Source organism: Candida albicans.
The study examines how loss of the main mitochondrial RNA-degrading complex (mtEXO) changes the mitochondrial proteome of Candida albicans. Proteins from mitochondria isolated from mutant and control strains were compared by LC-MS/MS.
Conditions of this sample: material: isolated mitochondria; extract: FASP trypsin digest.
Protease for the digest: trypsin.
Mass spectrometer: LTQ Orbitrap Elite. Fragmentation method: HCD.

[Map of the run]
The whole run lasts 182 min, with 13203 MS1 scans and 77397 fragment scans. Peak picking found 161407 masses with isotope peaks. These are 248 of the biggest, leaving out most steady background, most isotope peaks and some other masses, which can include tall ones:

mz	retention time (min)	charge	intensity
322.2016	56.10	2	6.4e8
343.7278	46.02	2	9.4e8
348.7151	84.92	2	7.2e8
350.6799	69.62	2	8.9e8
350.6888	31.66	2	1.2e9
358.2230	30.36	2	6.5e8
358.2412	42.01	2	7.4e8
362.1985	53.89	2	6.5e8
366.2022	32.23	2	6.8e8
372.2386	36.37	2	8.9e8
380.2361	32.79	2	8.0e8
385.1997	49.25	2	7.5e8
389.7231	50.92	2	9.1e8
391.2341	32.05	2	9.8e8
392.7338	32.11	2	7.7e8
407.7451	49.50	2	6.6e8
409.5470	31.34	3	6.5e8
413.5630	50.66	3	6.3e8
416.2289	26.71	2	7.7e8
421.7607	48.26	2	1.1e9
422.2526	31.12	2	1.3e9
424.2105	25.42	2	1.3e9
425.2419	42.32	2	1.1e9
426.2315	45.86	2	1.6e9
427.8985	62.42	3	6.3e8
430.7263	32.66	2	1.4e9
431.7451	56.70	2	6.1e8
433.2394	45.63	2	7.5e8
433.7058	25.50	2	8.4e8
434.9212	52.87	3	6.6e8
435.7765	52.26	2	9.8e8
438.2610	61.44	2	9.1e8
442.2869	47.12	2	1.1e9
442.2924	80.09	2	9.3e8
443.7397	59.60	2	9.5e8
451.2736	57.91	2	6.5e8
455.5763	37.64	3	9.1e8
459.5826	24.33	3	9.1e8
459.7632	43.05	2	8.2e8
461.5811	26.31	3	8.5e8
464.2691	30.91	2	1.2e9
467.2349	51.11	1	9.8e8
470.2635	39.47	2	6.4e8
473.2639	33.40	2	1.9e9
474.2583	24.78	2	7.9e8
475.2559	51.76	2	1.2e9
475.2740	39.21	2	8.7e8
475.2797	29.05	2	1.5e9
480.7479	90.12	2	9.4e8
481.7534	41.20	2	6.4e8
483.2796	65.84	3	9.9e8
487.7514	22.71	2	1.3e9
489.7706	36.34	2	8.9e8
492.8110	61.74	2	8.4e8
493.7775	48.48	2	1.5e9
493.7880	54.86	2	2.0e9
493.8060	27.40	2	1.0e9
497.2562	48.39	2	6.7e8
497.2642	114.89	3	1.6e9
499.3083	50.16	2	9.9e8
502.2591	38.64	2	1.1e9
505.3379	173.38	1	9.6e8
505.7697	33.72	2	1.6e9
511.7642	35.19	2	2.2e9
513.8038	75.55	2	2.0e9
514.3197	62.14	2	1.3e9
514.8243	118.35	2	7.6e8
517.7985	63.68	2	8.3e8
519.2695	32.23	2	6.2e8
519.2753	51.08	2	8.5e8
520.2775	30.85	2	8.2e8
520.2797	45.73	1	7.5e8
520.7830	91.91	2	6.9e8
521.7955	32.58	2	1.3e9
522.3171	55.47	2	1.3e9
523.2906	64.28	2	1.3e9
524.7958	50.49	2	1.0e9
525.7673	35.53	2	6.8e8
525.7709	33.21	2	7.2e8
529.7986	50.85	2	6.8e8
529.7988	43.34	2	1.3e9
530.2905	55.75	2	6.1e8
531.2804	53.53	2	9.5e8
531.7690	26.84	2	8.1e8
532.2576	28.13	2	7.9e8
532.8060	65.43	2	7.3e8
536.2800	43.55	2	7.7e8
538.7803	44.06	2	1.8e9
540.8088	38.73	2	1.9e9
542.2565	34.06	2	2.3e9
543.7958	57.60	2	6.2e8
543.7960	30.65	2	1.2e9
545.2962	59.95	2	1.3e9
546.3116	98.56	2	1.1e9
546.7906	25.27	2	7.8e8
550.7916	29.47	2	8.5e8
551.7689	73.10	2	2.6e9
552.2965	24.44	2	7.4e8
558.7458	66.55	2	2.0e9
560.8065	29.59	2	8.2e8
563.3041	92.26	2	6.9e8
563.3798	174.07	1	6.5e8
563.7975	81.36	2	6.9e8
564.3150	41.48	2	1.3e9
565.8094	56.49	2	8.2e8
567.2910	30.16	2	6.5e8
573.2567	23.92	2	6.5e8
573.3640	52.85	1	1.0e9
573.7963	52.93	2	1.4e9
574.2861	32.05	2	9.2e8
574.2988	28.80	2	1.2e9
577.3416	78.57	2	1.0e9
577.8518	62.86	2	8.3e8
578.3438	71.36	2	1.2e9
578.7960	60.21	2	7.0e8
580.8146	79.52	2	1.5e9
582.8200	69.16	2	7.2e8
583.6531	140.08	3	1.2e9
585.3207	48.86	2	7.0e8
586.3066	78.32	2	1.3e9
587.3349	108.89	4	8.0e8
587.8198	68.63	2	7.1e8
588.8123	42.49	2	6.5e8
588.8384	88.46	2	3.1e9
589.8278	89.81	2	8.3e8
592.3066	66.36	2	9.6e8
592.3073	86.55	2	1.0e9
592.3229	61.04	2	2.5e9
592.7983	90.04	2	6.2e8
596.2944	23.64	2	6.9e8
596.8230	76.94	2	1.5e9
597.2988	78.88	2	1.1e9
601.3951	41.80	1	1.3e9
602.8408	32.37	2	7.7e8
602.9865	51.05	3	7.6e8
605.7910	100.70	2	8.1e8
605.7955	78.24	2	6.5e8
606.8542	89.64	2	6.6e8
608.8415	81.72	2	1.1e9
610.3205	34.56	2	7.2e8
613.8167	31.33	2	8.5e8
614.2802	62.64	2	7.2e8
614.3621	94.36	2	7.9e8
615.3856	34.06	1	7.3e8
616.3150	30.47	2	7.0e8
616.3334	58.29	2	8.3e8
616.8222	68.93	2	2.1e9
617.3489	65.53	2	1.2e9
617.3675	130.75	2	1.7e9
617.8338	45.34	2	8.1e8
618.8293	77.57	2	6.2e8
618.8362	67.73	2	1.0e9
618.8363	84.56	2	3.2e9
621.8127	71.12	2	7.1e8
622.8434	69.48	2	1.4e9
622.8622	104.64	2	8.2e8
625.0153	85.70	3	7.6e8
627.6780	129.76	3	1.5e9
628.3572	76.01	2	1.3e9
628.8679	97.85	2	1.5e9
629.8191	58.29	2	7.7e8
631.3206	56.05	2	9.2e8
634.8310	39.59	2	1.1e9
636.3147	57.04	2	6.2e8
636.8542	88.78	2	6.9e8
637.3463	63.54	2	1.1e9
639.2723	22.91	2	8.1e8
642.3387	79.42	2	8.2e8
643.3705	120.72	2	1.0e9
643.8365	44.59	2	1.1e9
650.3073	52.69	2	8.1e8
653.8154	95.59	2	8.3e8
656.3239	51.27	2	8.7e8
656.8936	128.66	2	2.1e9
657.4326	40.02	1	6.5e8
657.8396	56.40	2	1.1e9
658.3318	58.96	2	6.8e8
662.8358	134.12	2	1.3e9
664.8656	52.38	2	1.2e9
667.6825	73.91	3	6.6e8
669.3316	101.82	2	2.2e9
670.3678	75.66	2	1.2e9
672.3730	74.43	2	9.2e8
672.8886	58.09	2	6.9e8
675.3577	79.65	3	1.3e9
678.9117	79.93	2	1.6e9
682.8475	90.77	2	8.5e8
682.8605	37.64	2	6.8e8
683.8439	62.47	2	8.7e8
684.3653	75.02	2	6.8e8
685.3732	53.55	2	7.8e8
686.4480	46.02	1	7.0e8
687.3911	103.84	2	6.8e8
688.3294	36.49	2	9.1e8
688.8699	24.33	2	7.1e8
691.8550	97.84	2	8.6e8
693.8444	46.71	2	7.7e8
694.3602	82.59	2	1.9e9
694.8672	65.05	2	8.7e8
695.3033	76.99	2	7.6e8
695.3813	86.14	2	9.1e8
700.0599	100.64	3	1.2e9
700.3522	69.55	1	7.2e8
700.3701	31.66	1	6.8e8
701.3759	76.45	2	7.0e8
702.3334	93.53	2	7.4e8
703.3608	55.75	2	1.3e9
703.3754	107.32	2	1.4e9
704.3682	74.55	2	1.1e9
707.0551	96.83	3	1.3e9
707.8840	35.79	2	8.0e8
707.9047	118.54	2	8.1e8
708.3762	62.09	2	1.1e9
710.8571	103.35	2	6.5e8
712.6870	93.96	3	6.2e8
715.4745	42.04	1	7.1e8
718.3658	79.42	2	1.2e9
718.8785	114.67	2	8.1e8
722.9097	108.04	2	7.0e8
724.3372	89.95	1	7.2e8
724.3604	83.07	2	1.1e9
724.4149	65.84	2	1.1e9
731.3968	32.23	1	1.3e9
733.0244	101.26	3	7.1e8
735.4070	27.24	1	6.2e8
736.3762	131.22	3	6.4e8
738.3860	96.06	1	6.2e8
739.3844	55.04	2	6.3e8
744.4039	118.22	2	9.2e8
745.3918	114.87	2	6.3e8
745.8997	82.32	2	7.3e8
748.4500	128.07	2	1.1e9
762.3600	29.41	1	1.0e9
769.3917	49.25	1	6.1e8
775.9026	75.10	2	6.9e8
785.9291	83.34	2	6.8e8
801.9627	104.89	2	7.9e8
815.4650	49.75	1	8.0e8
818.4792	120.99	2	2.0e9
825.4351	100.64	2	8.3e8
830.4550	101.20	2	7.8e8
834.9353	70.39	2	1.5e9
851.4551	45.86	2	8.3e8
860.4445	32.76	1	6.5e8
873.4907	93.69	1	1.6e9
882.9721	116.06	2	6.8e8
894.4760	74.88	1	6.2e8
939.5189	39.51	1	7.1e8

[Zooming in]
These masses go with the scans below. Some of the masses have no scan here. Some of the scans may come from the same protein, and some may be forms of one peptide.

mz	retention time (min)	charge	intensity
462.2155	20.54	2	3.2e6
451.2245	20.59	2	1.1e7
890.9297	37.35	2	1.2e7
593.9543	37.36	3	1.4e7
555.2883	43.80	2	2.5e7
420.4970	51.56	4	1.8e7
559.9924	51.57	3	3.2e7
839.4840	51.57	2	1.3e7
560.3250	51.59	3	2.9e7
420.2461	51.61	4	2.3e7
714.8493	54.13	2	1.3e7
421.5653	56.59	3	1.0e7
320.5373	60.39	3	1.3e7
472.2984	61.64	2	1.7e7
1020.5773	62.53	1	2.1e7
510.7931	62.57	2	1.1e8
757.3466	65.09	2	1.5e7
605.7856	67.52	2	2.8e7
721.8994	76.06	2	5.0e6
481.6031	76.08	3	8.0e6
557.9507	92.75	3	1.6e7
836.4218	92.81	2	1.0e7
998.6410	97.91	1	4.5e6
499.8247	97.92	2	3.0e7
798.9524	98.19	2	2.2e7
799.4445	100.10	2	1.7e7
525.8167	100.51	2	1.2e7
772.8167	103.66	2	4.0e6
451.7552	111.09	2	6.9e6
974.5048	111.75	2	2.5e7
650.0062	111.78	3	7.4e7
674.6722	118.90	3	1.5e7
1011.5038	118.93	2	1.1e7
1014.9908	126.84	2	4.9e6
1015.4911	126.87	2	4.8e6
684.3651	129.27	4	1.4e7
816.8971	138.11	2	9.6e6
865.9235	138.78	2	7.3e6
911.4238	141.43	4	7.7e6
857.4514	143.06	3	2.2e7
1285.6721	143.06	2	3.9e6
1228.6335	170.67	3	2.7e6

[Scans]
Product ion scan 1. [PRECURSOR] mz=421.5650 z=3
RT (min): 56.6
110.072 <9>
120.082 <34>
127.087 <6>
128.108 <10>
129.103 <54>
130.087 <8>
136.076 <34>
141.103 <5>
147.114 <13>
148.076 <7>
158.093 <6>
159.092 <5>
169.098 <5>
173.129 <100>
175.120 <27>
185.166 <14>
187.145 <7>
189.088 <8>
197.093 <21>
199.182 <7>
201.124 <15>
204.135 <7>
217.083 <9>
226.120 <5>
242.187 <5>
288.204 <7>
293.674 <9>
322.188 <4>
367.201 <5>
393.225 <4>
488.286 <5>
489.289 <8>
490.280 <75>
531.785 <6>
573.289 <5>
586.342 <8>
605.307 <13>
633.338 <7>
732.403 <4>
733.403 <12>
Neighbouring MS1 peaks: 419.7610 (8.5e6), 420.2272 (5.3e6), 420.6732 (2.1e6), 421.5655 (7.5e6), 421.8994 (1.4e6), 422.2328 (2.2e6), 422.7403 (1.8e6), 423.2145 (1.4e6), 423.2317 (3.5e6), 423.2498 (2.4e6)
Assignment: SIDTLKDPAFR (99%)
Annotation: 175.120 -> y1, 322.188 -> y2, 393.225 -> y3, 490.280 -> y4, 605.307 -> y5, 733.403 -> y6, 367.201 -> y6²⁺, 531.785 -> y9²⁺, 201.124 -> b2, 158.093 -> y1-NH3, 173.129 -> a2, 141.103 -> int(PA-CO), 169.098 -> int(PA), 189.088 -> int(DT-CO), 217.083 -> int(DT), 242.187 -> int(LK), 120.082 -> immonium F

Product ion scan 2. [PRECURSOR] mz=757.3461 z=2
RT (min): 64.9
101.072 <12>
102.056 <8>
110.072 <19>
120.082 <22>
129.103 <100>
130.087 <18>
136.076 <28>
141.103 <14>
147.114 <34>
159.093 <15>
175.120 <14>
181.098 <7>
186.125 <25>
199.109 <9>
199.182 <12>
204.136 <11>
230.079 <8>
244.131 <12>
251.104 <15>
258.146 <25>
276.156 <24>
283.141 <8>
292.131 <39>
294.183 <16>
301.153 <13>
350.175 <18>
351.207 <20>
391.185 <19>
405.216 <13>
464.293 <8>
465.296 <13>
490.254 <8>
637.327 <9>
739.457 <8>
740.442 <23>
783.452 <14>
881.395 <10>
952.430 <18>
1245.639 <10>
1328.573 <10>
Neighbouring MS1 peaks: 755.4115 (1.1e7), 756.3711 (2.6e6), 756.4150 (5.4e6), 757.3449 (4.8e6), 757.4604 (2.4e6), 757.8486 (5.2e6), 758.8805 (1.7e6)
Assignment: GKDNFADEFVDEK (99%)
Annotation: 147.114 -> y1, 276.156 -> y2, 391.185 -> y3, 490.254 -> y4, 637.327 -> y5, 881.395 -> y7, 952.430 -> y8, 1328.573 -> y11, 186.125 -> b2, 301.153 -> b3, 129.103 -> y1-H2O, 130.087 -> y1-NH3, 258.146 -> y2-H2O, 283.141 -> b3-H2O, 102.056 -> immonium E, 120.082 -> immonium F

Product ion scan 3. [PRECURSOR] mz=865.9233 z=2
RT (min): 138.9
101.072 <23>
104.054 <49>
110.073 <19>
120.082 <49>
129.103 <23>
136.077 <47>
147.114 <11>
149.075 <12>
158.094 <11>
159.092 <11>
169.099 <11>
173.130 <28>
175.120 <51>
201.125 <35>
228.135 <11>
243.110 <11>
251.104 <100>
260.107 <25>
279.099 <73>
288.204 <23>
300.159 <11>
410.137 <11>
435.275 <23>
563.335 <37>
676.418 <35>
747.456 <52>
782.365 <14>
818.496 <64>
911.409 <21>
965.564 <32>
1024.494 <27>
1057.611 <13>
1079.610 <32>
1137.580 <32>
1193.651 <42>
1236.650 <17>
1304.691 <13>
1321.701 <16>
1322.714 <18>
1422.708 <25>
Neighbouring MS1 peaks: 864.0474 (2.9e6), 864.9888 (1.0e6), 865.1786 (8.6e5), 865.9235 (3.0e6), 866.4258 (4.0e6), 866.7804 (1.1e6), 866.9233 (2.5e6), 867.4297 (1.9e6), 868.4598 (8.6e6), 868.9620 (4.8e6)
Assignment: DYMQNNFAAIQFLR (99%)
Annotation: 175.120 -> y1, 288.204 -> y2, 435.275 -> y3, 563.335 -> y4, 676.418 -> y5, 747.456 -> y6, 818.496 -> y7, 965.564 -> y8, 1079.610 -> y9, 1193.651 -> y10, 1321.701 -> y11, 279.099 -> b2, 410.137 -> b3, 158.094 -> y1-NH3, 1304.691 -> y11-NH3, 251.104 -> a2, 243.110 -> int(QN), 260.107 -> int(MQ), 101.072 -> immonium Q, 104.054 -> immonium M, 120.082 -> immonium F, 136.077 -> immonium Y, 1322.714 -> y11 M+1

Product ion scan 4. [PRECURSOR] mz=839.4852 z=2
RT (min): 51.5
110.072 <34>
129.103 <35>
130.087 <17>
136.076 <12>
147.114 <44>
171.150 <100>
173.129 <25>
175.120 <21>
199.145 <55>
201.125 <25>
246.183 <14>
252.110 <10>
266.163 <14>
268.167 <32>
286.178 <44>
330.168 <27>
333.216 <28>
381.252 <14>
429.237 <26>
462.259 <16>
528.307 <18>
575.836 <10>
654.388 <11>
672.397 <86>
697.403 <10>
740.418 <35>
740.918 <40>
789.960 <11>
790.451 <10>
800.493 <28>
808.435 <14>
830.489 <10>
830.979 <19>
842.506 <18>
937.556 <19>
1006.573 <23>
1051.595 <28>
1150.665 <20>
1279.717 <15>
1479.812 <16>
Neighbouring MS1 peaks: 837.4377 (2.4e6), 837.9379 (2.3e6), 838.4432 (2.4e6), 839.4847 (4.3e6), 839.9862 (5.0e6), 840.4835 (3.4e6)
Assignment: VVSLEVNHKPLESVK (99%)
Annotation: 147.114 -> y1, 246.183 -> y2, 333.216 -> y3, 462.259 -> y4, 672.397 -> y6, 800.493 -> y7, 937.556 -> y8, 1051.595 -> y9, 1150.665 -> y10, 575.836 -> y10²⁺, 1279.717 -> y11, 740.418 -> y13²⁺, 199.145 -> b2, 286.178 -> b3, 528.307 -> b5, 1006.573 -> b9, 129.103 -> y1-H2O, 130.087 -> y1-NH3, 654.388 -> y6-H2O, 268.167 -> b3-H2O, 381.252 -> b4-H2O, 171.150 -> a2, 830.489 -> p-H2O²⁺, 830.979 -> p-NH3²⁺, 173.129 -> int(SL-CO), 201.125 -> int(SL), 252.110 -> int(NH), 266.163 -> int(HK), 330.168 -> int(SLE), 429.237 -> int(VSLE), 110.072 -> immonium H, 740.918 -> y13²⁺ M+1

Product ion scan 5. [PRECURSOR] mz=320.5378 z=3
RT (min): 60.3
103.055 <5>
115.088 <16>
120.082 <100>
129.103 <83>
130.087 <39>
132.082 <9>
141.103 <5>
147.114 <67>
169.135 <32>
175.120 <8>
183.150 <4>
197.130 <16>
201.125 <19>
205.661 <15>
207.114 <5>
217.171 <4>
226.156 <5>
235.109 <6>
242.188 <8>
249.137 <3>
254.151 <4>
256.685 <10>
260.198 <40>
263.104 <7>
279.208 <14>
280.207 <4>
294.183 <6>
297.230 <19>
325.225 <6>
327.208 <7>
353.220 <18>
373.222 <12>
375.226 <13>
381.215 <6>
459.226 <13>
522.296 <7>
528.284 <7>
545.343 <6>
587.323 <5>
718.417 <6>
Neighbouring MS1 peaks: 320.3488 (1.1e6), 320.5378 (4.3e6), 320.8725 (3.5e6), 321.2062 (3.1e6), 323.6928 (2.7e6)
Assignment: LKPVFDIK (99%)
Annotation: 147.114 -> y1, 260.198 -> y2, 375.226 -> y3, 522.296 -> y4, 718.417 -> y6, 242.188 -> b2, 129.103 -> y1-H2O, 130.087 -> y1-NH3, 169.135 -> int(PV-CO), 197.130 -> int(PV), 226.156 -> int(KP), 235.109 -> int(FD-CO), 263.104 -> int(FD), 325.225 -> int(KPV), 459.226 -> int(PVFD), 120.082 -> immonium F

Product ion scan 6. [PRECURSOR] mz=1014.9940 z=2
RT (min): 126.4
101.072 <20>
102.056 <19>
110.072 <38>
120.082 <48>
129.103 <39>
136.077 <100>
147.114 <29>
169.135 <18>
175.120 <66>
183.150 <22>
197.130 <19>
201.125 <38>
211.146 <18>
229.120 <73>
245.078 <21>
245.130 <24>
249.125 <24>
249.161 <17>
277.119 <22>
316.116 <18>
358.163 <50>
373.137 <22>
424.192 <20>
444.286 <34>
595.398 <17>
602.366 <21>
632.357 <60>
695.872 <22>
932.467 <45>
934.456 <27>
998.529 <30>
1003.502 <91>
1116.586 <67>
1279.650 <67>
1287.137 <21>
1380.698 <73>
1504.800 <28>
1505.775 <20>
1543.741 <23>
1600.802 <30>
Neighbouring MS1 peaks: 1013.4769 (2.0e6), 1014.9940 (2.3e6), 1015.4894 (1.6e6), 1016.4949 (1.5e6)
Assignment: LDEAGYTYIANADWSALR (99%)
Annotation: 175.120 -> y1, 632.357 -> y5, 932.467 -> y8, 1003.502 -> y9, 1116.586 -> y10, 1279.650 -> y11, 1380.698 -> y12, 229.120 -> b2, 358.163 -> b3, 201.125 -> a2, 245.078 -> int(DE), 316.116 -> int(DEA), 373.137 -> int(DEAG), 102.056 -> immonium E, 136.077 -> immonium Y

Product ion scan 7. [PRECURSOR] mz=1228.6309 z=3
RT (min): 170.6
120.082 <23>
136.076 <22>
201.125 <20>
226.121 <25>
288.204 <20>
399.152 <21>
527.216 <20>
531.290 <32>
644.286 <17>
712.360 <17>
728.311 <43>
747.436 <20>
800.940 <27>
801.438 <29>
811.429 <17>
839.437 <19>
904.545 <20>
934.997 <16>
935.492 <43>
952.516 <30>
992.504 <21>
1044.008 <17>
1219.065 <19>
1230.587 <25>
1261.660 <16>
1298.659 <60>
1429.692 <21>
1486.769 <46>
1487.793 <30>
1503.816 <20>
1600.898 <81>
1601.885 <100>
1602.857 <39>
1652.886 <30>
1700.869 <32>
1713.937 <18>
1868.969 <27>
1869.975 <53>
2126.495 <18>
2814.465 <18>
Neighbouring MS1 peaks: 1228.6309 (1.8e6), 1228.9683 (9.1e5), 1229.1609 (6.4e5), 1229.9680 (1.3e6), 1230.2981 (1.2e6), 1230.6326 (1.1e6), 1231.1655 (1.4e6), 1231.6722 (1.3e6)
Assignment: none found

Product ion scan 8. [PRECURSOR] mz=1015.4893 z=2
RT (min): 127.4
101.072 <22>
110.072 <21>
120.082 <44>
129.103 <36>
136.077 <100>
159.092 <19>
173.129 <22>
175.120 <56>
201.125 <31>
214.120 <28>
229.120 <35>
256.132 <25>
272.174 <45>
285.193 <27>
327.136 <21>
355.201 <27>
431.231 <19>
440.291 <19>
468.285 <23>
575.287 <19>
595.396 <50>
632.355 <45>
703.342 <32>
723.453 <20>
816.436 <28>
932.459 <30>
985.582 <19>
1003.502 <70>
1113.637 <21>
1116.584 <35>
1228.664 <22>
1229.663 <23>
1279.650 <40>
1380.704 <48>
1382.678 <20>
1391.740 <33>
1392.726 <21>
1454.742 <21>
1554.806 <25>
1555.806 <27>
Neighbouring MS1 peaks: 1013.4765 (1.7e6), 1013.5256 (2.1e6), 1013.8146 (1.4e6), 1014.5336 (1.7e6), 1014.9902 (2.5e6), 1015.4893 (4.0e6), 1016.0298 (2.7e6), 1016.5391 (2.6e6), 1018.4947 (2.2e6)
Assignment: LDEAGYTYIANADWSALR picked at isotope +1 (90%)
Annotation: 175.120 -> y1, 632.355 -> y5, 932.459 -> y8, 1003.502 -> y9, 1116.584 -> y10, 1279.650 -> y11, 1380.704 -> y12, 229.120 -> b2, 201.125 -> a2, 136.077 -> immonium Y, 159.092 -> immonium W

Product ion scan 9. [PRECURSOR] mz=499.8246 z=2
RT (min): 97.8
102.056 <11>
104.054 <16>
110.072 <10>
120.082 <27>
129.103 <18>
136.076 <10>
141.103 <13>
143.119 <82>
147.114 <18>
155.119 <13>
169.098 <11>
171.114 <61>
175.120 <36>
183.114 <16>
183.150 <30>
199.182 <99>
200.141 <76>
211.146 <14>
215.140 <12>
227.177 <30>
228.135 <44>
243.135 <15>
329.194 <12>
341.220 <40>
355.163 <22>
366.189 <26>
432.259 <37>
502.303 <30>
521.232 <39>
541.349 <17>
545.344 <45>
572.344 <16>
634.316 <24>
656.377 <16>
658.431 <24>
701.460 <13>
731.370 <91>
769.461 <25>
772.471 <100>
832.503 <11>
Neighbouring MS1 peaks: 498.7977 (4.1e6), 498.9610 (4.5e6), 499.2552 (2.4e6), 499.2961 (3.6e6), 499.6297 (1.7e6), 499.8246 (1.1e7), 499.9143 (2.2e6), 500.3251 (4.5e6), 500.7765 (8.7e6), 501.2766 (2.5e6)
Assignment: LINLISAVR (99%)
Annotation: 175.120 -> y1, 432.259 -> y4, 545.344 -> y5, 658.431 -> y6, 772.471 -> y7, 227.177 -> b2, 341.220 -> b3, 199.182 -> a2

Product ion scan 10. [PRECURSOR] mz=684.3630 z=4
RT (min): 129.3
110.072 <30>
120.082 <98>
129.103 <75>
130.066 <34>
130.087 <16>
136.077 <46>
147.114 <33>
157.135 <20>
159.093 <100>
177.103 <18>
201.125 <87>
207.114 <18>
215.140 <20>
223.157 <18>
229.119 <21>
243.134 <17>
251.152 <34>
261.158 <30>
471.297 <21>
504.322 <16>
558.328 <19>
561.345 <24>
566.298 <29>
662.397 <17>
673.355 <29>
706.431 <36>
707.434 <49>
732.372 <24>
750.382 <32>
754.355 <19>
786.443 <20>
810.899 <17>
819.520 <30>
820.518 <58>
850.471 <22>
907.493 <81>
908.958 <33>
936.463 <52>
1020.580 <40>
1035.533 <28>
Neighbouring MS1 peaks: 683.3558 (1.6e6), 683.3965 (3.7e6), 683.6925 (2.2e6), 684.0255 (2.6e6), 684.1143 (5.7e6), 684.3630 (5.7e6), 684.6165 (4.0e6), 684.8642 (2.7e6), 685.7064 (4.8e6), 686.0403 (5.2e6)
Assignment: DIAEARPDITHQC[Carbamidomethyl]LLTLLDSPINK picked at isotope +1 (90%)
Annotation: 147.114 -> y1, 261.158 -> y2, 471.297 -> y4, 558.328 -> y5, 673.355 -> y6, 786.443 -> y7, 229.119 -> b2, 754.355 -> b13²⁺, 810.899 -> b14²⁺, 129.103 -> y1-H2O, 130.087 -> y1-NH3, 908.958 -> b16-H2O²⁺, 201.125 -> a2, 110.072 -> immonium H

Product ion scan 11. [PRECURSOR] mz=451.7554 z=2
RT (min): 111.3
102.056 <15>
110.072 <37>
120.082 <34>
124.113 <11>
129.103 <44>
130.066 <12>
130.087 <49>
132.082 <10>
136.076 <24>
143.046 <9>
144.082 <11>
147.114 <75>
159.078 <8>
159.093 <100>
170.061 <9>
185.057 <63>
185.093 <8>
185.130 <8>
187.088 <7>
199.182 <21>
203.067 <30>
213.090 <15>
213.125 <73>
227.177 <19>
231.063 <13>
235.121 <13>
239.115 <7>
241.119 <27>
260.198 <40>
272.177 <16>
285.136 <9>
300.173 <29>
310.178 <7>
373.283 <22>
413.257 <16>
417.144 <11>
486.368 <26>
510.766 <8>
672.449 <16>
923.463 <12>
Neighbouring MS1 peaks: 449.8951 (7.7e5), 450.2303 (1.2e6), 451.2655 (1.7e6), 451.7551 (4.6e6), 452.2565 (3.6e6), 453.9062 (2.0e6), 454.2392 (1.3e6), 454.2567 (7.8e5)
Assignment: DDWLLIK (99%)
Annotation: 147.114 -> y1, 260.198 -> y2, 373.283 -> y3, 486.368 -> y4, 672.449 -> y5, 231.063 -> b2, 417.144 -> b3, 129.103 -> y1-H2O, 130.087 -> y1-NH3, 203.067 -> a2, 413.257 -> int(WLL), 159.093 -> immonium W

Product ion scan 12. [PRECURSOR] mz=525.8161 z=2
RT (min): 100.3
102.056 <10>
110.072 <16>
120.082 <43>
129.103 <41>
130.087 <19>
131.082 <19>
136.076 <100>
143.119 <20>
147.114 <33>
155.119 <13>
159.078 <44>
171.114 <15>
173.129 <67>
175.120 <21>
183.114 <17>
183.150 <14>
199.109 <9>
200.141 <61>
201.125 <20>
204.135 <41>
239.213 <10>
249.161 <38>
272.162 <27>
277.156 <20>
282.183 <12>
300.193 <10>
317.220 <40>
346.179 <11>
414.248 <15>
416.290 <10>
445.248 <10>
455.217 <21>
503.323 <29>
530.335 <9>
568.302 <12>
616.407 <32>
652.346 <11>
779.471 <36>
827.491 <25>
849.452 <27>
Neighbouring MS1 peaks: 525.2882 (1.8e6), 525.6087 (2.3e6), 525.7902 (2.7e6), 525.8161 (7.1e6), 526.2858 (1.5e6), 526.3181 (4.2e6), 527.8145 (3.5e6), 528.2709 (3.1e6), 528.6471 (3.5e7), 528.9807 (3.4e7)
Assignment: TGLYLSVLGK (99%)
Annotation: 147.114 -> y1, 204.135 -> y2, 317.220 -> y3, 416.290 -> y4, 503.323 -> y5, 616.407 -> y6, 779.471 -> y7, 159.078 -> b2, 272.162 -> b3, 129.103 -> y1-H2O, 130.087 -> y1-NH3, 300.193 -> y3-NH3, 131.082 -> a2, 143.119 -> int(GL-CO), 171.114 -> int(GL), 173.129 -> int(LS-CO), 183.114 -> int(LS-H2O), 201.125 -> int(LS), 249.161 -> int(LY-CO), 277.156 -> int(LY), 136.076 -> immonium Y

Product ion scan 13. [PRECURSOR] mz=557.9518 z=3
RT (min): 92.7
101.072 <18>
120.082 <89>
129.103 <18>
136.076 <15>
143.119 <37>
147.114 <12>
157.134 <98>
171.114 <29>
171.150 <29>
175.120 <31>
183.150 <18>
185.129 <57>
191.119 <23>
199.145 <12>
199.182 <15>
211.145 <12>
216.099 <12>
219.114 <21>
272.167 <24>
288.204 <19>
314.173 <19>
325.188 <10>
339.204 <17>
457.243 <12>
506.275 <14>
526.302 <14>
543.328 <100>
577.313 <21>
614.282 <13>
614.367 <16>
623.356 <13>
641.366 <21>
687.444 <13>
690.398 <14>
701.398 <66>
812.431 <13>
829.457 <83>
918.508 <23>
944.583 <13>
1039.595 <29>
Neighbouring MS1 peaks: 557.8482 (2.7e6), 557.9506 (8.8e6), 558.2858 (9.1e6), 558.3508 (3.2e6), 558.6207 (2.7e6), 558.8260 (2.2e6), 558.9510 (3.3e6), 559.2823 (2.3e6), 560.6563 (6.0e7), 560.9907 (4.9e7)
Assignment: FALLNC[Carbamidomethyl]DDHQGLLR (90%)
Annotation: 175.120 -> y1, 288.204 -> y2, 614.282 -> y10²⁺, 219.114 -> b2, 191.119 -> a2, 101.072 -> immonium Q, 120.082 -> immonium F

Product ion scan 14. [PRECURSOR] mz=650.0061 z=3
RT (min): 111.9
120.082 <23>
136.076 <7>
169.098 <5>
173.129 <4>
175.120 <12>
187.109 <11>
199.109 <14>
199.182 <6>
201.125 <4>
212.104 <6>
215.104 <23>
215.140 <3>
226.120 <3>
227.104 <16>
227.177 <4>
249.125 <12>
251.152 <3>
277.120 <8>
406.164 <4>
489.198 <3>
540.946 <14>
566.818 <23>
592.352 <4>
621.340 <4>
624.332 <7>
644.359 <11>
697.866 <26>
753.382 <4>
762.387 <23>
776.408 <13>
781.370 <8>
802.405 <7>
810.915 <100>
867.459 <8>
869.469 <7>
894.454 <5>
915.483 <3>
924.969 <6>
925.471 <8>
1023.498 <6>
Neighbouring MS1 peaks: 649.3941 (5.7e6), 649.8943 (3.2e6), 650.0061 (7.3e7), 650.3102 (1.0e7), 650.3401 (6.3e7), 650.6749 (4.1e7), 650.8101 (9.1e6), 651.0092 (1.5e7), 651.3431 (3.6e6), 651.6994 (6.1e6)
Assignment: VDIPEFDSLRPNINYR (99%)
Annotation: 175.120 -> y1, 776.408 -> y6, 566.818 -> y9²⁺, 624.332 -> y10²⁺, 697.866 -> y11²⁺, 762.387 -> y12²⁺, 810.915 -> y13²⁺, 540.946 -> y13³⁺, 867.459 -> y14²⁺, 924.969 -> y15²⁺, 215.104 -> b2, 915.483 -> y7-NH3, 753.382 -> y12-H2O²⁺, 802.405 -> y13-NH3²⁺, 187.109 -> a2, 173.129 -> int(SL-CO), 199.109 -> int(PE-CO), 201.125 -> int(SL), 212.104 -> int(PN), 227.104 -> int(PE), 249.125 -> int(EF-CO), 277.120 -> int(EF), 489.198 -> int(PEFD), 120.082 -> immonium F, 136.076 -> immonium Y, 925.471 -> y15²⁺ M+1

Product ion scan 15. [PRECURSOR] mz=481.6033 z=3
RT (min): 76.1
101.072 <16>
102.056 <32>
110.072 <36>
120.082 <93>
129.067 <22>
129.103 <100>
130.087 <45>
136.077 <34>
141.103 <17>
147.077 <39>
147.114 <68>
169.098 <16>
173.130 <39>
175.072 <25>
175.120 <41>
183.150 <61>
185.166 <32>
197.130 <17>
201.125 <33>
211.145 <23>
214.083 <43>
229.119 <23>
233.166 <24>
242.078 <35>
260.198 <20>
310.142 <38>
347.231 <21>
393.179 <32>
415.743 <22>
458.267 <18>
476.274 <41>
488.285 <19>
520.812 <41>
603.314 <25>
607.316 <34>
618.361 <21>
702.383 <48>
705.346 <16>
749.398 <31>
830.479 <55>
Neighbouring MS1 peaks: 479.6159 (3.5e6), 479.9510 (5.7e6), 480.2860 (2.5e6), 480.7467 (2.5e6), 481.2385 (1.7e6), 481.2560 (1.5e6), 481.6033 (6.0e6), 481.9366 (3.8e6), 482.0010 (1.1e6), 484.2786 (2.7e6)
Assignment: SSLDPIKVDEALR (99%)
Annotation: 175.120 -> y1, 488.285 -> y4, 603.314 -> y5, 702.383 -> y6, 830.479 -> y7, 415.743 -> y7²⁺, 520.812 -> y9²⁺, 175.072 -> b2, 147.077 -> a2, 102.056 -> immonium E

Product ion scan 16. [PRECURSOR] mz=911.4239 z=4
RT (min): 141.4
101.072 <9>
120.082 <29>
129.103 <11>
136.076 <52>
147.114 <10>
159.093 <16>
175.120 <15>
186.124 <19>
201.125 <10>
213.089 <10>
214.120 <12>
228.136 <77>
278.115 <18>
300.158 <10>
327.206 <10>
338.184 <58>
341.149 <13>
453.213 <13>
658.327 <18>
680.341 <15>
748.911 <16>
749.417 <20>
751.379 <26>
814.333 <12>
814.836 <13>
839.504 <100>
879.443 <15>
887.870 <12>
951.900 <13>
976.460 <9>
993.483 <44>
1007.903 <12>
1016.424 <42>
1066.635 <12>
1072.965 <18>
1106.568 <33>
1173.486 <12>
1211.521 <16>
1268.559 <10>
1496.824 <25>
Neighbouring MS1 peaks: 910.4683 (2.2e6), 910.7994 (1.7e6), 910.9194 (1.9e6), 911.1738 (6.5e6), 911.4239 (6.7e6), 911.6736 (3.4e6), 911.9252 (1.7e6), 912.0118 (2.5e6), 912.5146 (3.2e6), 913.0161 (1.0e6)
Assignment: not identified

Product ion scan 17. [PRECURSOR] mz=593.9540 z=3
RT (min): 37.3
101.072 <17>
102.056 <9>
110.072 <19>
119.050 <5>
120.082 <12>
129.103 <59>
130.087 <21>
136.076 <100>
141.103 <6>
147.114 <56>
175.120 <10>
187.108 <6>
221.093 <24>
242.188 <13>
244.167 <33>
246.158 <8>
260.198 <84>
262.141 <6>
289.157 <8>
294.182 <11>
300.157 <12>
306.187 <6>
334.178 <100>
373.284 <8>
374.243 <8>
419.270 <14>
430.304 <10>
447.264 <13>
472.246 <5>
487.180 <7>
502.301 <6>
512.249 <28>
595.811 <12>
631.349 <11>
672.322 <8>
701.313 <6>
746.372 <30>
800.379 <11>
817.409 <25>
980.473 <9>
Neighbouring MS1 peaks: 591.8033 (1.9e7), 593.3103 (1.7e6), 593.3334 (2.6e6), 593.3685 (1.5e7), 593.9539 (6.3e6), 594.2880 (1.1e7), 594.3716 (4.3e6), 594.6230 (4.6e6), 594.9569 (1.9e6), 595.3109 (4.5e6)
Assignment: VDKEAEQYADEQNIK (99%)
Annotation: 147.114 -> y1, 260.198 -> y2, 374.243 -> y3, 502.301 -> y4, 631.349 -> y5, 746.372 -> y6, 817.409 -> y7, 980.473 -> y8, 472.246 -> b4, 672.322 -> b6, 800.379 -> b7, 129.103 -> y1-H2O, 130.087 -> y1-NH3, 242.188 -> y2-H2O, 187.108 -> a2, 487.180 -> int(DEQN), 101.072 -> immonium Q, 102.056 -> immonium E, 136.076 -> immonium Y

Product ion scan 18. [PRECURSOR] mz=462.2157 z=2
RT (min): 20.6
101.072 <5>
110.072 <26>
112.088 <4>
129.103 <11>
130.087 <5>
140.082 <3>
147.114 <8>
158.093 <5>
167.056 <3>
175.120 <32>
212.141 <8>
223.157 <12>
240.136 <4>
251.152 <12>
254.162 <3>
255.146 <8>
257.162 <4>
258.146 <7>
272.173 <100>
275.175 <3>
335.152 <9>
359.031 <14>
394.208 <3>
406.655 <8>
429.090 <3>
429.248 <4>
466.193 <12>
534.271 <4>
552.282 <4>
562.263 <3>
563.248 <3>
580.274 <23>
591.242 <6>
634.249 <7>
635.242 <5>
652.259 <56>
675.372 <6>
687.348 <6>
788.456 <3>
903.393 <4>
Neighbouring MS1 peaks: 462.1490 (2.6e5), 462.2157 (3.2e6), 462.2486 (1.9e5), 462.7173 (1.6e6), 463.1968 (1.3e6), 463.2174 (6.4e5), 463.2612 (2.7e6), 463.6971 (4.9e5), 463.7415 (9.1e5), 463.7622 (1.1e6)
Assignment: no peptide assigned

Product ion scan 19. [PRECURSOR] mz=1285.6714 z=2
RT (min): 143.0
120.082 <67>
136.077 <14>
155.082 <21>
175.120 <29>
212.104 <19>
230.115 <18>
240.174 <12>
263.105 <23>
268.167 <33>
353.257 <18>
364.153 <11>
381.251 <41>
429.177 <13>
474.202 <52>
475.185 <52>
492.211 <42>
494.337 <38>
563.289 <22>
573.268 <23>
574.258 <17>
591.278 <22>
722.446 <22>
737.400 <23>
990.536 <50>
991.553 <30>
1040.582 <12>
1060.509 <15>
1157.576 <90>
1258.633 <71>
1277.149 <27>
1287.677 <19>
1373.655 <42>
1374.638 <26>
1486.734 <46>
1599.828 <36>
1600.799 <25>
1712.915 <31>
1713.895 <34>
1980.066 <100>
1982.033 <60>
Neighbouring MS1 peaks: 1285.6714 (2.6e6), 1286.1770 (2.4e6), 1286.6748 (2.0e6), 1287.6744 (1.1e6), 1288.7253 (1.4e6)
Assignment: QTFDVPGLLIIDTPGHESFTNLR (99%)
Annotation: 175.120 -> y1, 737.400 -> y6, 1157.576 -> y10, 1258.633 -> y11, 1373.655 -> y12, 1486.734 -> y13, 1599.828 -> y14, 1712.915 -> y15, 1980.066 -> y18, 990.536 -> y18²⁺, 230.115 -> b2, 492.211 -> b4, 591.278 -> b5, 212.104 -> b2-H2O, 474.202 -> b4-H2O, 475.185 -> b4-NH3, 573.268 -> b5-H2O, 574.258 -> b5-NH3, 563.289 -> a5, 1277.149 -> p-NH3²⁺, 155.082 -> int(PG), 263.105 -> int(FD), 268.167 -> int(PGL), 364.153 -> int(TFD), 381.251 -> int(PGLL), 494.337 -> int(PGLLI), 120.082 -> immonium F

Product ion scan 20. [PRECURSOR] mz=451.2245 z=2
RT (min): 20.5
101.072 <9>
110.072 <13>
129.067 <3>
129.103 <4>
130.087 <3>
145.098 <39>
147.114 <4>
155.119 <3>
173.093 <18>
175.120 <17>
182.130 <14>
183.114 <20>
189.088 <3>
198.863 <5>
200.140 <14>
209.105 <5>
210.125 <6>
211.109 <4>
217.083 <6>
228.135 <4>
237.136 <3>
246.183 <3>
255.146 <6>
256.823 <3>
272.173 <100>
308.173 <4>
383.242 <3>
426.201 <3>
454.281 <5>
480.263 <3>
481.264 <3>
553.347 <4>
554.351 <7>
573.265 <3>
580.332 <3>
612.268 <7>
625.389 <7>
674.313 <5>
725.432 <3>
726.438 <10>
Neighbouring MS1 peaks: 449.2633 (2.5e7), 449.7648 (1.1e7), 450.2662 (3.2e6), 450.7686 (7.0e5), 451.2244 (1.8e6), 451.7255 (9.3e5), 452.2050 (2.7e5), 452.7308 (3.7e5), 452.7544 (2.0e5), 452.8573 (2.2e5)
Assignment: QVTDADPR (99%)
Annotation: 175.120 -> y1, 272.173 -> y2, 573.265 -> y5, 674.313 -> y6, 228.135 -> b2, 255.146 -> y2-NH3, 210.125 -> b2-H2O, 211.109 -> b2-NH3, 426.201 -> b4-H2O, 612.268 -> b6-H2O, 101.072 -> a1, 200.140 -> a2, 189.088 -> int(TD-CO), 217.083 -> int(TD)

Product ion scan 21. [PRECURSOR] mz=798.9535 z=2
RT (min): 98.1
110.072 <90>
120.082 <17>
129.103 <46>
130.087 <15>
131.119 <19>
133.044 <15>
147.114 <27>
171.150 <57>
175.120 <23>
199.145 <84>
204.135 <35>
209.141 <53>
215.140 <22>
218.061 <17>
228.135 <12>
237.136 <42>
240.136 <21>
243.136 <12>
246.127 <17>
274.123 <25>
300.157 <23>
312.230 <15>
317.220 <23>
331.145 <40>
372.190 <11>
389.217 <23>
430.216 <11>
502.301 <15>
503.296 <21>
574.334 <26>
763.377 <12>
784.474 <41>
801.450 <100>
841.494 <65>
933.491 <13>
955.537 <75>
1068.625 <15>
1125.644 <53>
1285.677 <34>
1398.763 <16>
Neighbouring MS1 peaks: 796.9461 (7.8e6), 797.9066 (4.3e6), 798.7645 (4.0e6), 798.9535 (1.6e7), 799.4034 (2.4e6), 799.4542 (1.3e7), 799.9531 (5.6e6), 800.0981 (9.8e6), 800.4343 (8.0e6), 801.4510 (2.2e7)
Assignment: VVLC[Carbamidomethyl]GLNGPIATNIR (99%)
Annotation: 175.120 -> y1, 503.296 -> y4, 574.334 -> y5, 784.474 -> y7, 841.494 -> y8, 955.537 -> y9, 1068.625 -> y10, 1125.644 -> y11, 1285.677 -> y12, 1398.763 -> y13, 199.145 -> b2, 312.230 -> b3, 171.150 -> a2, 218.061 -> int(C[Carbamidomethyl]G), 228.135 -> int(LN), 246.127 -> int(LC[Carbamidomethyl]-CO), 274.123 -> int(LC[Carbamidomethyl]), 331.145 -> int(LC[Carbamidomethyl]G), 430.216 -> int(VLC[Carbamidomethyl]G), 133.044 -> immonium C(cam)

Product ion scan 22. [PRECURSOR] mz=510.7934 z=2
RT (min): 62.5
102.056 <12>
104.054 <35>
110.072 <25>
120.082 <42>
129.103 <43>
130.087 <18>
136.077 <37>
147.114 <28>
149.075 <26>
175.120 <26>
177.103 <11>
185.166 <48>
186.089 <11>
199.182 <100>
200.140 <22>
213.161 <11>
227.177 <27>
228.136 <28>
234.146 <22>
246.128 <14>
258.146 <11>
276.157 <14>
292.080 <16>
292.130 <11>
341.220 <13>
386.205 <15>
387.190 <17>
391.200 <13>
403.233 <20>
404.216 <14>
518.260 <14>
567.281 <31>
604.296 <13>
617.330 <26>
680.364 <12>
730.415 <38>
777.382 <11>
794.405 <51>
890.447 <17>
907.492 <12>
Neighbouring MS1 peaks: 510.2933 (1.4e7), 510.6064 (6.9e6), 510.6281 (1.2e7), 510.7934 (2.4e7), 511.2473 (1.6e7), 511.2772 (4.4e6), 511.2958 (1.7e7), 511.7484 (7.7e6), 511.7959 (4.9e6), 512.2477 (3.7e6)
Assignment: LLNLYQEK (99%)
Annotation: 147.114 -> y1, 276.157 -> y2, 404.216 -> y3, 567.281 -> y4, 680.364 -> y5, 794.405 -> y6, 907.492 -> y7, 227.177 -> b2, 341.220 -> b3, 129.103 -> y1-H2O, 130.087 -> y1-NH3, 258.146 -> y2-H2O, 386.205 -> y3-H2O, 387.190 -> y3-NH3, 777.382 -> y6-NH3, 199.182 -> a2, 200.140 -> int(LN-CO), 228.136 -> int(LN), 292.130 -> int(YQ), 391.200 -> int(NLY), 102.056 -> immonium E, 136.077 -> immonium Y
Probable co-eluting peptide: MC[Carbamidomethyl]LVDVER [z=2] - 175.120 -> y1, 292.080 -> b2, 403.233 -> y3, 518.260 -> y4, 617.330 -> y5, 730.415 -> y6, 890.447 -> y7

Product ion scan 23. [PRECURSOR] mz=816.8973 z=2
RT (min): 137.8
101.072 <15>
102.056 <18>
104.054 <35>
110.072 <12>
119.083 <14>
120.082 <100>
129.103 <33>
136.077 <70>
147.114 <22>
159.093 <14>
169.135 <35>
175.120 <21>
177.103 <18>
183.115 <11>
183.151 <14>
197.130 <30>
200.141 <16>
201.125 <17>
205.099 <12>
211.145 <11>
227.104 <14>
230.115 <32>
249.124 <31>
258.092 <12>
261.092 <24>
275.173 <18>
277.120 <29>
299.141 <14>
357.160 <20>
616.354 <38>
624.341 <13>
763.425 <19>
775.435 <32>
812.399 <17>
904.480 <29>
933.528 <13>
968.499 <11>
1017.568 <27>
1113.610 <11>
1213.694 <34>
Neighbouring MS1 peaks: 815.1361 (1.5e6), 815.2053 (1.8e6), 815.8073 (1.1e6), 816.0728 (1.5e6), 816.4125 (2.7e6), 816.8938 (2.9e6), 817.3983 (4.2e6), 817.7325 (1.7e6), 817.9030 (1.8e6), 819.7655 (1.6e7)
Assignment: EFMEYAVFPC[Carbamidomethyl]VLK (90%)
Annotation: 147.114 -> y1, 616.354 -> y5, 763.425 -> y6, 933.528 -> y8, 277.120 -> b2, 129.103 -> y1-H2O, 102.056 -> a1, 249.124 -> a2, 357.160 -> int(PC[Carbamidomethyl]V), 104.054 -> immonium M, 120.082 -> immonium F, 136.077 -> immonium Y

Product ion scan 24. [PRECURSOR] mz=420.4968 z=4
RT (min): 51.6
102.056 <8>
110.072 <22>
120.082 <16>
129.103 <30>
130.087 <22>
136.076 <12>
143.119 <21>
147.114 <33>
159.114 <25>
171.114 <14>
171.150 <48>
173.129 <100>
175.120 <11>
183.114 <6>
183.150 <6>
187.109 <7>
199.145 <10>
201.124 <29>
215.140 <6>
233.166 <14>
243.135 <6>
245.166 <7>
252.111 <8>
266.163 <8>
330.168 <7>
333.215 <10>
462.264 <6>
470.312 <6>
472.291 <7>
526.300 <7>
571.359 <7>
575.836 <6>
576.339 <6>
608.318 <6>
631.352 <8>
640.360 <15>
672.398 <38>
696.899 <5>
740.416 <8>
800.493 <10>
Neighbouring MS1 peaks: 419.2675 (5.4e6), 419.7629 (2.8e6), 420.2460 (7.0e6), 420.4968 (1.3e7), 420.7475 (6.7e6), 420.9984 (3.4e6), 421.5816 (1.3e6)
Assignment: VVSLEVNHKPLESVK picked at isotope +1 (99%)
Annotation: 147.114 -> y1, 333.215 -> y3, 672.398 -> y6, 800.493 -> y7, 526.300 -> y9²⁺, 575.836 -> y10²⁺, 640.360 -> y11²⁺, 696.899 -> y12²⁺, 740.416 -> y13²⁺, 199.145 -> b2, 129.103 -> y1-H2O, 130.087 -> y1-NH3, 631.352 -> y11-H2O²⁺, 171.150 -> a2, 159.114 -> int(VS-CO), 173.129 -> int(SL-CO), 183.114 -> int(SL-H2O), 187.109 -> int(VS), 201.124 -> int(SL), 215.140 -> int(LE-CO), 243.135 -> int(LE), 252.111 -> int(NH), 266.163 -> int(HK), 330.168 -> int(SLE), 102.056 -> immonium E, 110.072 -> immonium H, 576.339 -> y10²⁺ M+1

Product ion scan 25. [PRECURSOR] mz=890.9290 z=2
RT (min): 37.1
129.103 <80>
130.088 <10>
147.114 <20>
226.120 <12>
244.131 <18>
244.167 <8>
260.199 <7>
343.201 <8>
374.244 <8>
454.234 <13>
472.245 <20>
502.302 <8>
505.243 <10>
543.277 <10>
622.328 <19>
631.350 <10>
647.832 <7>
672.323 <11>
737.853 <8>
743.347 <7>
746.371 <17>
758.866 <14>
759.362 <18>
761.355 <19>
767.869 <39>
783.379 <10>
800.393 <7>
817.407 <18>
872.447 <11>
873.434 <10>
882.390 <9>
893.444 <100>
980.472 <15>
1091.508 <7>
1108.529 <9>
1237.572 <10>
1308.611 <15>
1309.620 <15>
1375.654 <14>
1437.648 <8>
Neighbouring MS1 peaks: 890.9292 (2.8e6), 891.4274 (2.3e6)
Assignment: VDKEAEQYADEQNIK picked at isotope +1 (99%)
Annotation: 147.114 -> y1, 260.199 -> y2, 374.244 -> y3, 502.302 -> y4, 631.350 -> y5, 746.371 -> y6, 817.407 -> y7, 980.472 -> y8, 1108.529 -> y9, 1237.572 -> y10, 1308.611 -> y11, 1437.648 -> y12, 783.379 -> y13²⁺, 343.201 -> b3, 472.245 -> b4, 543.277 -> b5, 672.323 -> b6, 800.393 -> b7, 129.103 -> y1-H2O, 130.088 -> y1-NH3, 1091.508 -> y9-NH3, 454.234 -> b4-H2O, 1309.620 -> y11 M+1

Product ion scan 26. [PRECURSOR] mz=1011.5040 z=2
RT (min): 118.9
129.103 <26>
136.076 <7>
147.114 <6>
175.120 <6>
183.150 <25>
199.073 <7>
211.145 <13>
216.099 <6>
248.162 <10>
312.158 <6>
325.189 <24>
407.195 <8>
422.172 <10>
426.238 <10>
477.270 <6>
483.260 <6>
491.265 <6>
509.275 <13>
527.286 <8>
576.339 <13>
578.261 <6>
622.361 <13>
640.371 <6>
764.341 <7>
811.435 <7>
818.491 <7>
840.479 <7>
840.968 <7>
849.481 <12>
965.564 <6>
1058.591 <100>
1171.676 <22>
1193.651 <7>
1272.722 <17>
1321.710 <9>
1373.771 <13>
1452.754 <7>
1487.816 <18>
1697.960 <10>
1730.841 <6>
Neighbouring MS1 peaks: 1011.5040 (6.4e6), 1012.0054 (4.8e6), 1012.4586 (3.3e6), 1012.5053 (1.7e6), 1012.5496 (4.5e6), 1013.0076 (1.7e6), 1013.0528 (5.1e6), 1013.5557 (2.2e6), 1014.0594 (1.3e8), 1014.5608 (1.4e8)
Against scan 3, this peptide measures about 291.16 Da heavier. Recurring here: that scan's y1, y7, y8, y10 and y11.
Assignment: YKDYMQNNFAAIQFLR (90%)
Annotation: 175.120 -> y1, 818.491 -> y7, 965.564 -> y8, 1193.651 -> y10, 1321.710 -> y11, 1452.754 -> y12, 1730.841 -> y14, 407.195 -> b3, 136.076 -> immonium Y

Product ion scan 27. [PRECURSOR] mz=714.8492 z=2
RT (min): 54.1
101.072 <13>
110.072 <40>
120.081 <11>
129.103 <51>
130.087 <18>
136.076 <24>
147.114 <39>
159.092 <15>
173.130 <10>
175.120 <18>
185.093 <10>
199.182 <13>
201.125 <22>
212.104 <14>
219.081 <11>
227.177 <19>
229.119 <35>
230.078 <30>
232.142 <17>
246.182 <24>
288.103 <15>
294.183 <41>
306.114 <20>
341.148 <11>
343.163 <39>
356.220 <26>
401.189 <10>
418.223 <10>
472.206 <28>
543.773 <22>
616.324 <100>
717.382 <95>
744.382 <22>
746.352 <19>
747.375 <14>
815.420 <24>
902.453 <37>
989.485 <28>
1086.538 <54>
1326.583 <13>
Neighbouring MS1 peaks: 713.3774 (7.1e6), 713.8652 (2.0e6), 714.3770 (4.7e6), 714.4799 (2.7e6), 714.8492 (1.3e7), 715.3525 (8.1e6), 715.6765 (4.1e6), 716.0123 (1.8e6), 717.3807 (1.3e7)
Assignment: LDNPSSAQPTWGR (99%)
Annotation: 175.120 -> y1, 232.142 -> y2, 418.223 -> y3, 616.324 -> y5, 744.382 -> y6, 815.420 -> y7, 902.453 -> y8, 989.485 -> y9, 1086.538 -> y10, 543.773 -> y10²⁺, 229.119 -> b2, 343.163 -> b3, 201.125 -> a2, 185.093 -> int(PS), 212.104 -> int(NP), 230.078 -> int(DN), 101.072 -> immonium Q, 159.092 -> immonium W

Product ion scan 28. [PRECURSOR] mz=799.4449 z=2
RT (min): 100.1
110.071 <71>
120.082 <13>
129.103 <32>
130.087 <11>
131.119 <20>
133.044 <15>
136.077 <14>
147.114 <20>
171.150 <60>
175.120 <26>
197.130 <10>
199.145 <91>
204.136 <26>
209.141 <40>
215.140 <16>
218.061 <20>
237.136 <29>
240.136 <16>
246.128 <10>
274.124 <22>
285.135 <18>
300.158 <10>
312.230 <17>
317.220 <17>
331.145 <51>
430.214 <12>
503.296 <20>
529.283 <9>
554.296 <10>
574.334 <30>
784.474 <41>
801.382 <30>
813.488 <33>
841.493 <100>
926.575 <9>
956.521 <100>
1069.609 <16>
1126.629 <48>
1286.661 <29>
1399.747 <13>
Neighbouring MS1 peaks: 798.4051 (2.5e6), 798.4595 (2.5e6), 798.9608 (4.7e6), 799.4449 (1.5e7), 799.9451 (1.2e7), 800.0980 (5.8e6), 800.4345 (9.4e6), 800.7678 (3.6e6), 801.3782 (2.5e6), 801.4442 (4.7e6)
Compared with scan 21, the neutral mass is about 0.98 Da heavier. Recurring here: that scan's b2, b3, y1, y4, y5, y7 and y8. Moved by the same mass: scan 21's y9 to 956.521, y10 to 1069.609, y11 to 1126.629, y12 to 1286.661, y13 to 1399.747.
Assignment: VVLC[Carbamidomethyl]GLN[Deamidated]GPIATNIR (99%)
Annotation: 175.120 -> y1, 503.296 -> y4, 574.334 -> y5, 784.474 -> y7, 841.493 -> y8, 956.521 -> y9, 1069.609 -> y10, 1126.629 -> y11, 1286.661 -> y12, 1399.747 -> y13, 199.145 -> b2, 312.230 -> b3, 529.283 -> b5, 171.150 -> a2, 218.061 -> int(C[Carbamidomethyl]G), 246.128 -> int(LC[Carbamidomethyl]-CO), 274.124 -> int(LC[Carbamidomethyl]), 331.145 -> int(LC[Carbamidomethyl]G), 430.214 -> int(VLC[Carbamidomethyl]G), 133.044 -> immonium C(cam)

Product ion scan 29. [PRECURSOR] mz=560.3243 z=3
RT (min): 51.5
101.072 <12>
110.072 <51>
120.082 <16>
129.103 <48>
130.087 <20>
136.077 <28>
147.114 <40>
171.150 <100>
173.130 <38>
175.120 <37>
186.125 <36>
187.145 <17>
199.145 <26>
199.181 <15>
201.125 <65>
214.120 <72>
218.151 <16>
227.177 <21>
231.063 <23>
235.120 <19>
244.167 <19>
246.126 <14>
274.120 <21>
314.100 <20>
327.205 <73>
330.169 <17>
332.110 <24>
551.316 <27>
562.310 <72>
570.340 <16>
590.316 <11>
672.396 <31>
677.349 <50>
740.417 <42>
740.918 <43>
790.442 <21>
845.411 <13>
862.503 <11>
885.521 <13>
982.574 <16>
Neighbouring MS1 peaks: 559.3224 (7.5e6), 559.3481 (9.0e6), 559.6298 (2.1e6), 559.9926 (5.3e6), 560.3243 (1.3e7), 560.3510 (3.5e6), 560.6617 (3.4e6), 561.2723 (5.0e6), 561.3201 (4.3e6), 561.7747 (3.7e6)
Assignment: VVSLEVNHKPLESVK picked at isotope +1 (60%)
Annotation: 147.114 -> y1, 672.396 -> y6, 740.417 -> y13²⁺, 199.145 -> b2, 129.103 -> y1-H2O, 130.087 -> y1-NH3, 171.150 -> a2, 110.072 -> immonium H, 740.918 -> y13²⁺ M+1

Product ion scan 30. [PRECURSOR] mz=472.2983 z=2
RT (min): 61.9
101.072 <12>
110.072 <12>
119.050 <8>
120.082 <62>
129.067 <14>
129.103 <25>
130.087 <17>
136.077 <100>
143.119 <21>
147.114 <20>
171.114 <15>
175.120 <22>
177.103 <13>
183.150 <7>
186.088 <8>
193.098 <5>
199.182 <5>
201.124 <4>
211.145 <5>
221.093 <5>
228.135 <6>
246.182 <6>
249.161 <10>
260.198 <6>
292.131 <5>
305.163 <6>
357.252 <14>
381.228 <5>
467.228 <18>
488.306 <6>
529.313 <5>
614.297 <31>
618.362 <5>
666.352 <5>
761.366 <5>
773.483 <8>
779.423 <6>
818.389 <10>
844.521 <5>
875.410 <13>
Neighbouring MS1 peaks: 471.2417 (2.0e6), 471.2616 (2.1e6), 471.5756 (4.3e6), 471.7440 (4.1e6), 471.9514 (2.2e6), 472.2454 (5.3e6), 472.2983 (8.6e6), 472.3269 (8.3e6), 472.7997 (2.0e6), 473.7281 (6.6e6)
Assignment: VAATILEVK (99%)
Annotation: 147.114 -> y1, 246.182 -> y2, 488.306 -> y4, 773.483 -> y7, 844.521 -> y8, 171.114 -> b2, 129.103 -> y1-H2O, 130.087 -> y1-NH3, 143.119 -> a2

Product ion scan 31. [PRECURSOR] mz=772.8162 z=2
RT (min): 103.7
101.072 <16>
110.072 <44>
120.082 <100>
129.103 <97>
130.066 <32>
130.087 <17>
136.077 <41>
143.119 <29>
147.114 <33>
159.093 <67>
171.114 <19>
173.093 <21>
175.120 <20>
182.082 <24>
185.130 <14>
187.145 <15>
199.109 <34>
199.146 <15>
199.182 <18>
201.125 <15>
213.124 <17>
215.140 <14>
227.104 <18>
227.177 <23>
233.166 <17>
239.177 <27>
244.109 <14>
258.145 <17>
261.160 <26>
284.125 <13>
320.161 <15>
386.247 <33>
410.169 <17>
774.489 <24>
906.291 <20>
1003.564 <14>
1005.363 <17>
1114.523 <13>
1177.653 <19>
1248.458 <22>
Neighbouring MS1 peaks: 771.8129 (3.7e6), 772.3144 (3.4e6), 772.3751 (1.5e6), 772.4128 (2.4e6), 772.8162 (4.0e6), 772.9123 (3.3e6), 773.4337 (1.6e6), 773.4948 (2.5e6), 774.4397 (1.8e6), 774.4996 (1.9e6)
Assignment: FC[Carbamidomethyl]HGC[Carbamidomethyl]EDVWGIY picked at isotope +2 (65%)
Annotation: 182.082 -> y1, 906.291 -> b7, 1005.363 -> b8, 1248.458 -> b10, 110.072 -> immonium H, 120.082 -> immonium F, 136.077 -> immonium Y, 159.093 -> immonium W

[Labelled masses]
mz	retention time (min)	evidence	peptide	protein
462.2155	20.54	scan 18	unlabelled	-
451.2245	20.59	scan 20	QVTDADPR	RMD9
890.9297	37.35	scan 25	VDKEAEQYADEQNIK picked at isotope +1	FUN12
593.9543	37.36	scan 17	VDKEAEQYADEQNIK	FUN12
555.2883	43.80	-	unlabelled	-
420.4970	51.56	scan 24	VVSLEVNHKPLESVK picked at isotope +1	FUN12
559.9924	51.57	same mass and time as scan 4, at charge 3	VVSLEVNHKPLESVK	FUN12
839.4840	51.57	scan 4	VVSLEVNHKPLESVK	FUN12
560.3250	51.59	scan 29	VVSLEVNHKPLESVK picked at isotope +1 (uncertain)	FUN12, if the peptide is right
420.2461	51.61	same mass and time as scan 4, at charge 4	VVSLEVNHKPLESVK	FUN12
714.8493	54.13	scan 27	LDNPSSAQPTWGR	FUN12
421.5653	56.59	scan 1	SIDTLKDPAFR	FUN12
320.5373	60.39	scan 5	LKPVFDIK	FUN12
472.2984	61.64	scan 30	VAATILEVK	FUN12
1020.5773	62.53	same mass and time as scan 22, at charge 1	LLNLYQEK	RMD9
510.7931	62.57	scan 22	LLNLYQEK	RMD9
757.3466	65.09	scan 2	GKDNFADEFVDEK	NEP1
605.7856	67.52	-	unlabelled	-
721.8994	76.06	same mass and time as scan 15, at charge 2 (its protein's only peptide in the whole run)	SSLDPIKVDEALR	VPS17 (rests on one peptide)
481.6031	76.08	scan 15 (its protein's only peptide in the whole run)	SSLDPIKVDEALR	VPS17 (rests on one peptide)
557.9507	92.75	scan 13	FALLNC[Carbamidomethyl]DDHQGLLR	NEP1
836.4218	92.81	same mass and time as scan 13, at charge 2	FALLNC[Carbamidomethyl]DDHQGLLR	NEP1
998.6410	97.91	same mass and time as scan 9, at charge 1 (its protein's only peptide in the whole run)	LINLISAVR	Protein transport protein YOS1 (A0A1D8PGP8) (rests on one peptide)
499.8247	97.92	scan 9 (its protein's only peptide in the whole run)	LINLISAVR	Protein transport protein YOS1 (A0A1D8PGP8) (rests on one peptide)
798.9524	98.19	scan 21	VVLC[Carbamidomethyl]GLNGPIATNIR	FUN12
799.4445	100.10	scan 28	VVLC[Carbamidomethyl]GLN[Deamidated]GPIATNIR	FUN12
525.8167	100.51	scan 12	TGLYLSVLGK	RMD9
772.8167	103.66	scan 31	FC[Carbamidomethyl]HGC[Carbamidomethyl]EDVWGIY picked at isotope +2 (uncertain)	NEP1, if the peptide is right
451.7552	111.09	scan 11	DDWLLIK	FUN12
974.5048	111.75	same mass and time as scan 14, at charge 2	VDIPEFDSLRPNINYR	RMD9
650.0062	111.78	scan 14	VDIPEFDSLRPNINYR	RMD9
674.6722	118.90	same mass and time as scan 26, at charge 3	YKDYMQNNFAAIQFLR	RMD9
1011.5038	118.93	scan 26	YKDYMQNNFAAIQFLR	RMD9
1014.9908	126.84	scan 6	LDEAGYTYIANADWSALR	RMD9
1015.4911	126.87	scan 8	LDEAGYTYIANADWSALR picked at isotope +1	RMD9
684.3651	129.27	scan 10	DIAEARPDITHQC[Carbamidomethyl]LLTLLDSPINK picked at isotope +1	NEP1
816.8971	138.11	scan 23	EFMEYAVFPC[Carbamidomethyl]VLK	FUN12
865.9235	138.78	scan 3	DYMQNNFAAIQFLR	RMD9
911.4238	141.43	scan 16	unlabelled	-
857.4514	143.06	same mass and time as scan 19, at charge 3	QTFDVPGLLIIDTPGHESFTNLR	FUN12
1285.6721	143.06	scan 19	QTFDVPGLLIIDTPGHESFTNLR	FUN12
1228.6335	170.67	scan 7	unlabelled	-

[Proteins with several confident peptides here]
- Scans 1, 4, 5, 11, 17, 19, 21, 23, 24, 25, 27, 28 and 30: 10 peptides of Eukaryotic translation initiation factor 5B (FUN12, Q5A782). These scans cover residues 480-502, 645-653, 677-691, 830-844, 872-884, 932-946, 958-970, 986-996, 1002-1008 and 1010-1017 of its 1017 residues. Scan 29 may belong here too.
- Scans 2, 10 and 13: 3 peptides of Ribosomal RNA small subunit methyltransferase NEP1 (NEP1, Q9P8P7). These scans cover residues 80-93, 98-121 and 227-239 of its 267 residues. Scan 31 may belong here too.
- Scans 3, 6, 8, 12, 14, 20, 22 and 26: 7 peptides of RNA-binding protein RMD9, mitochondrial (RMD9, Q5A2V2). These scans cover residues 454-461, 498-515, 529-554, 583-598 and 603-610 of its 613 residues.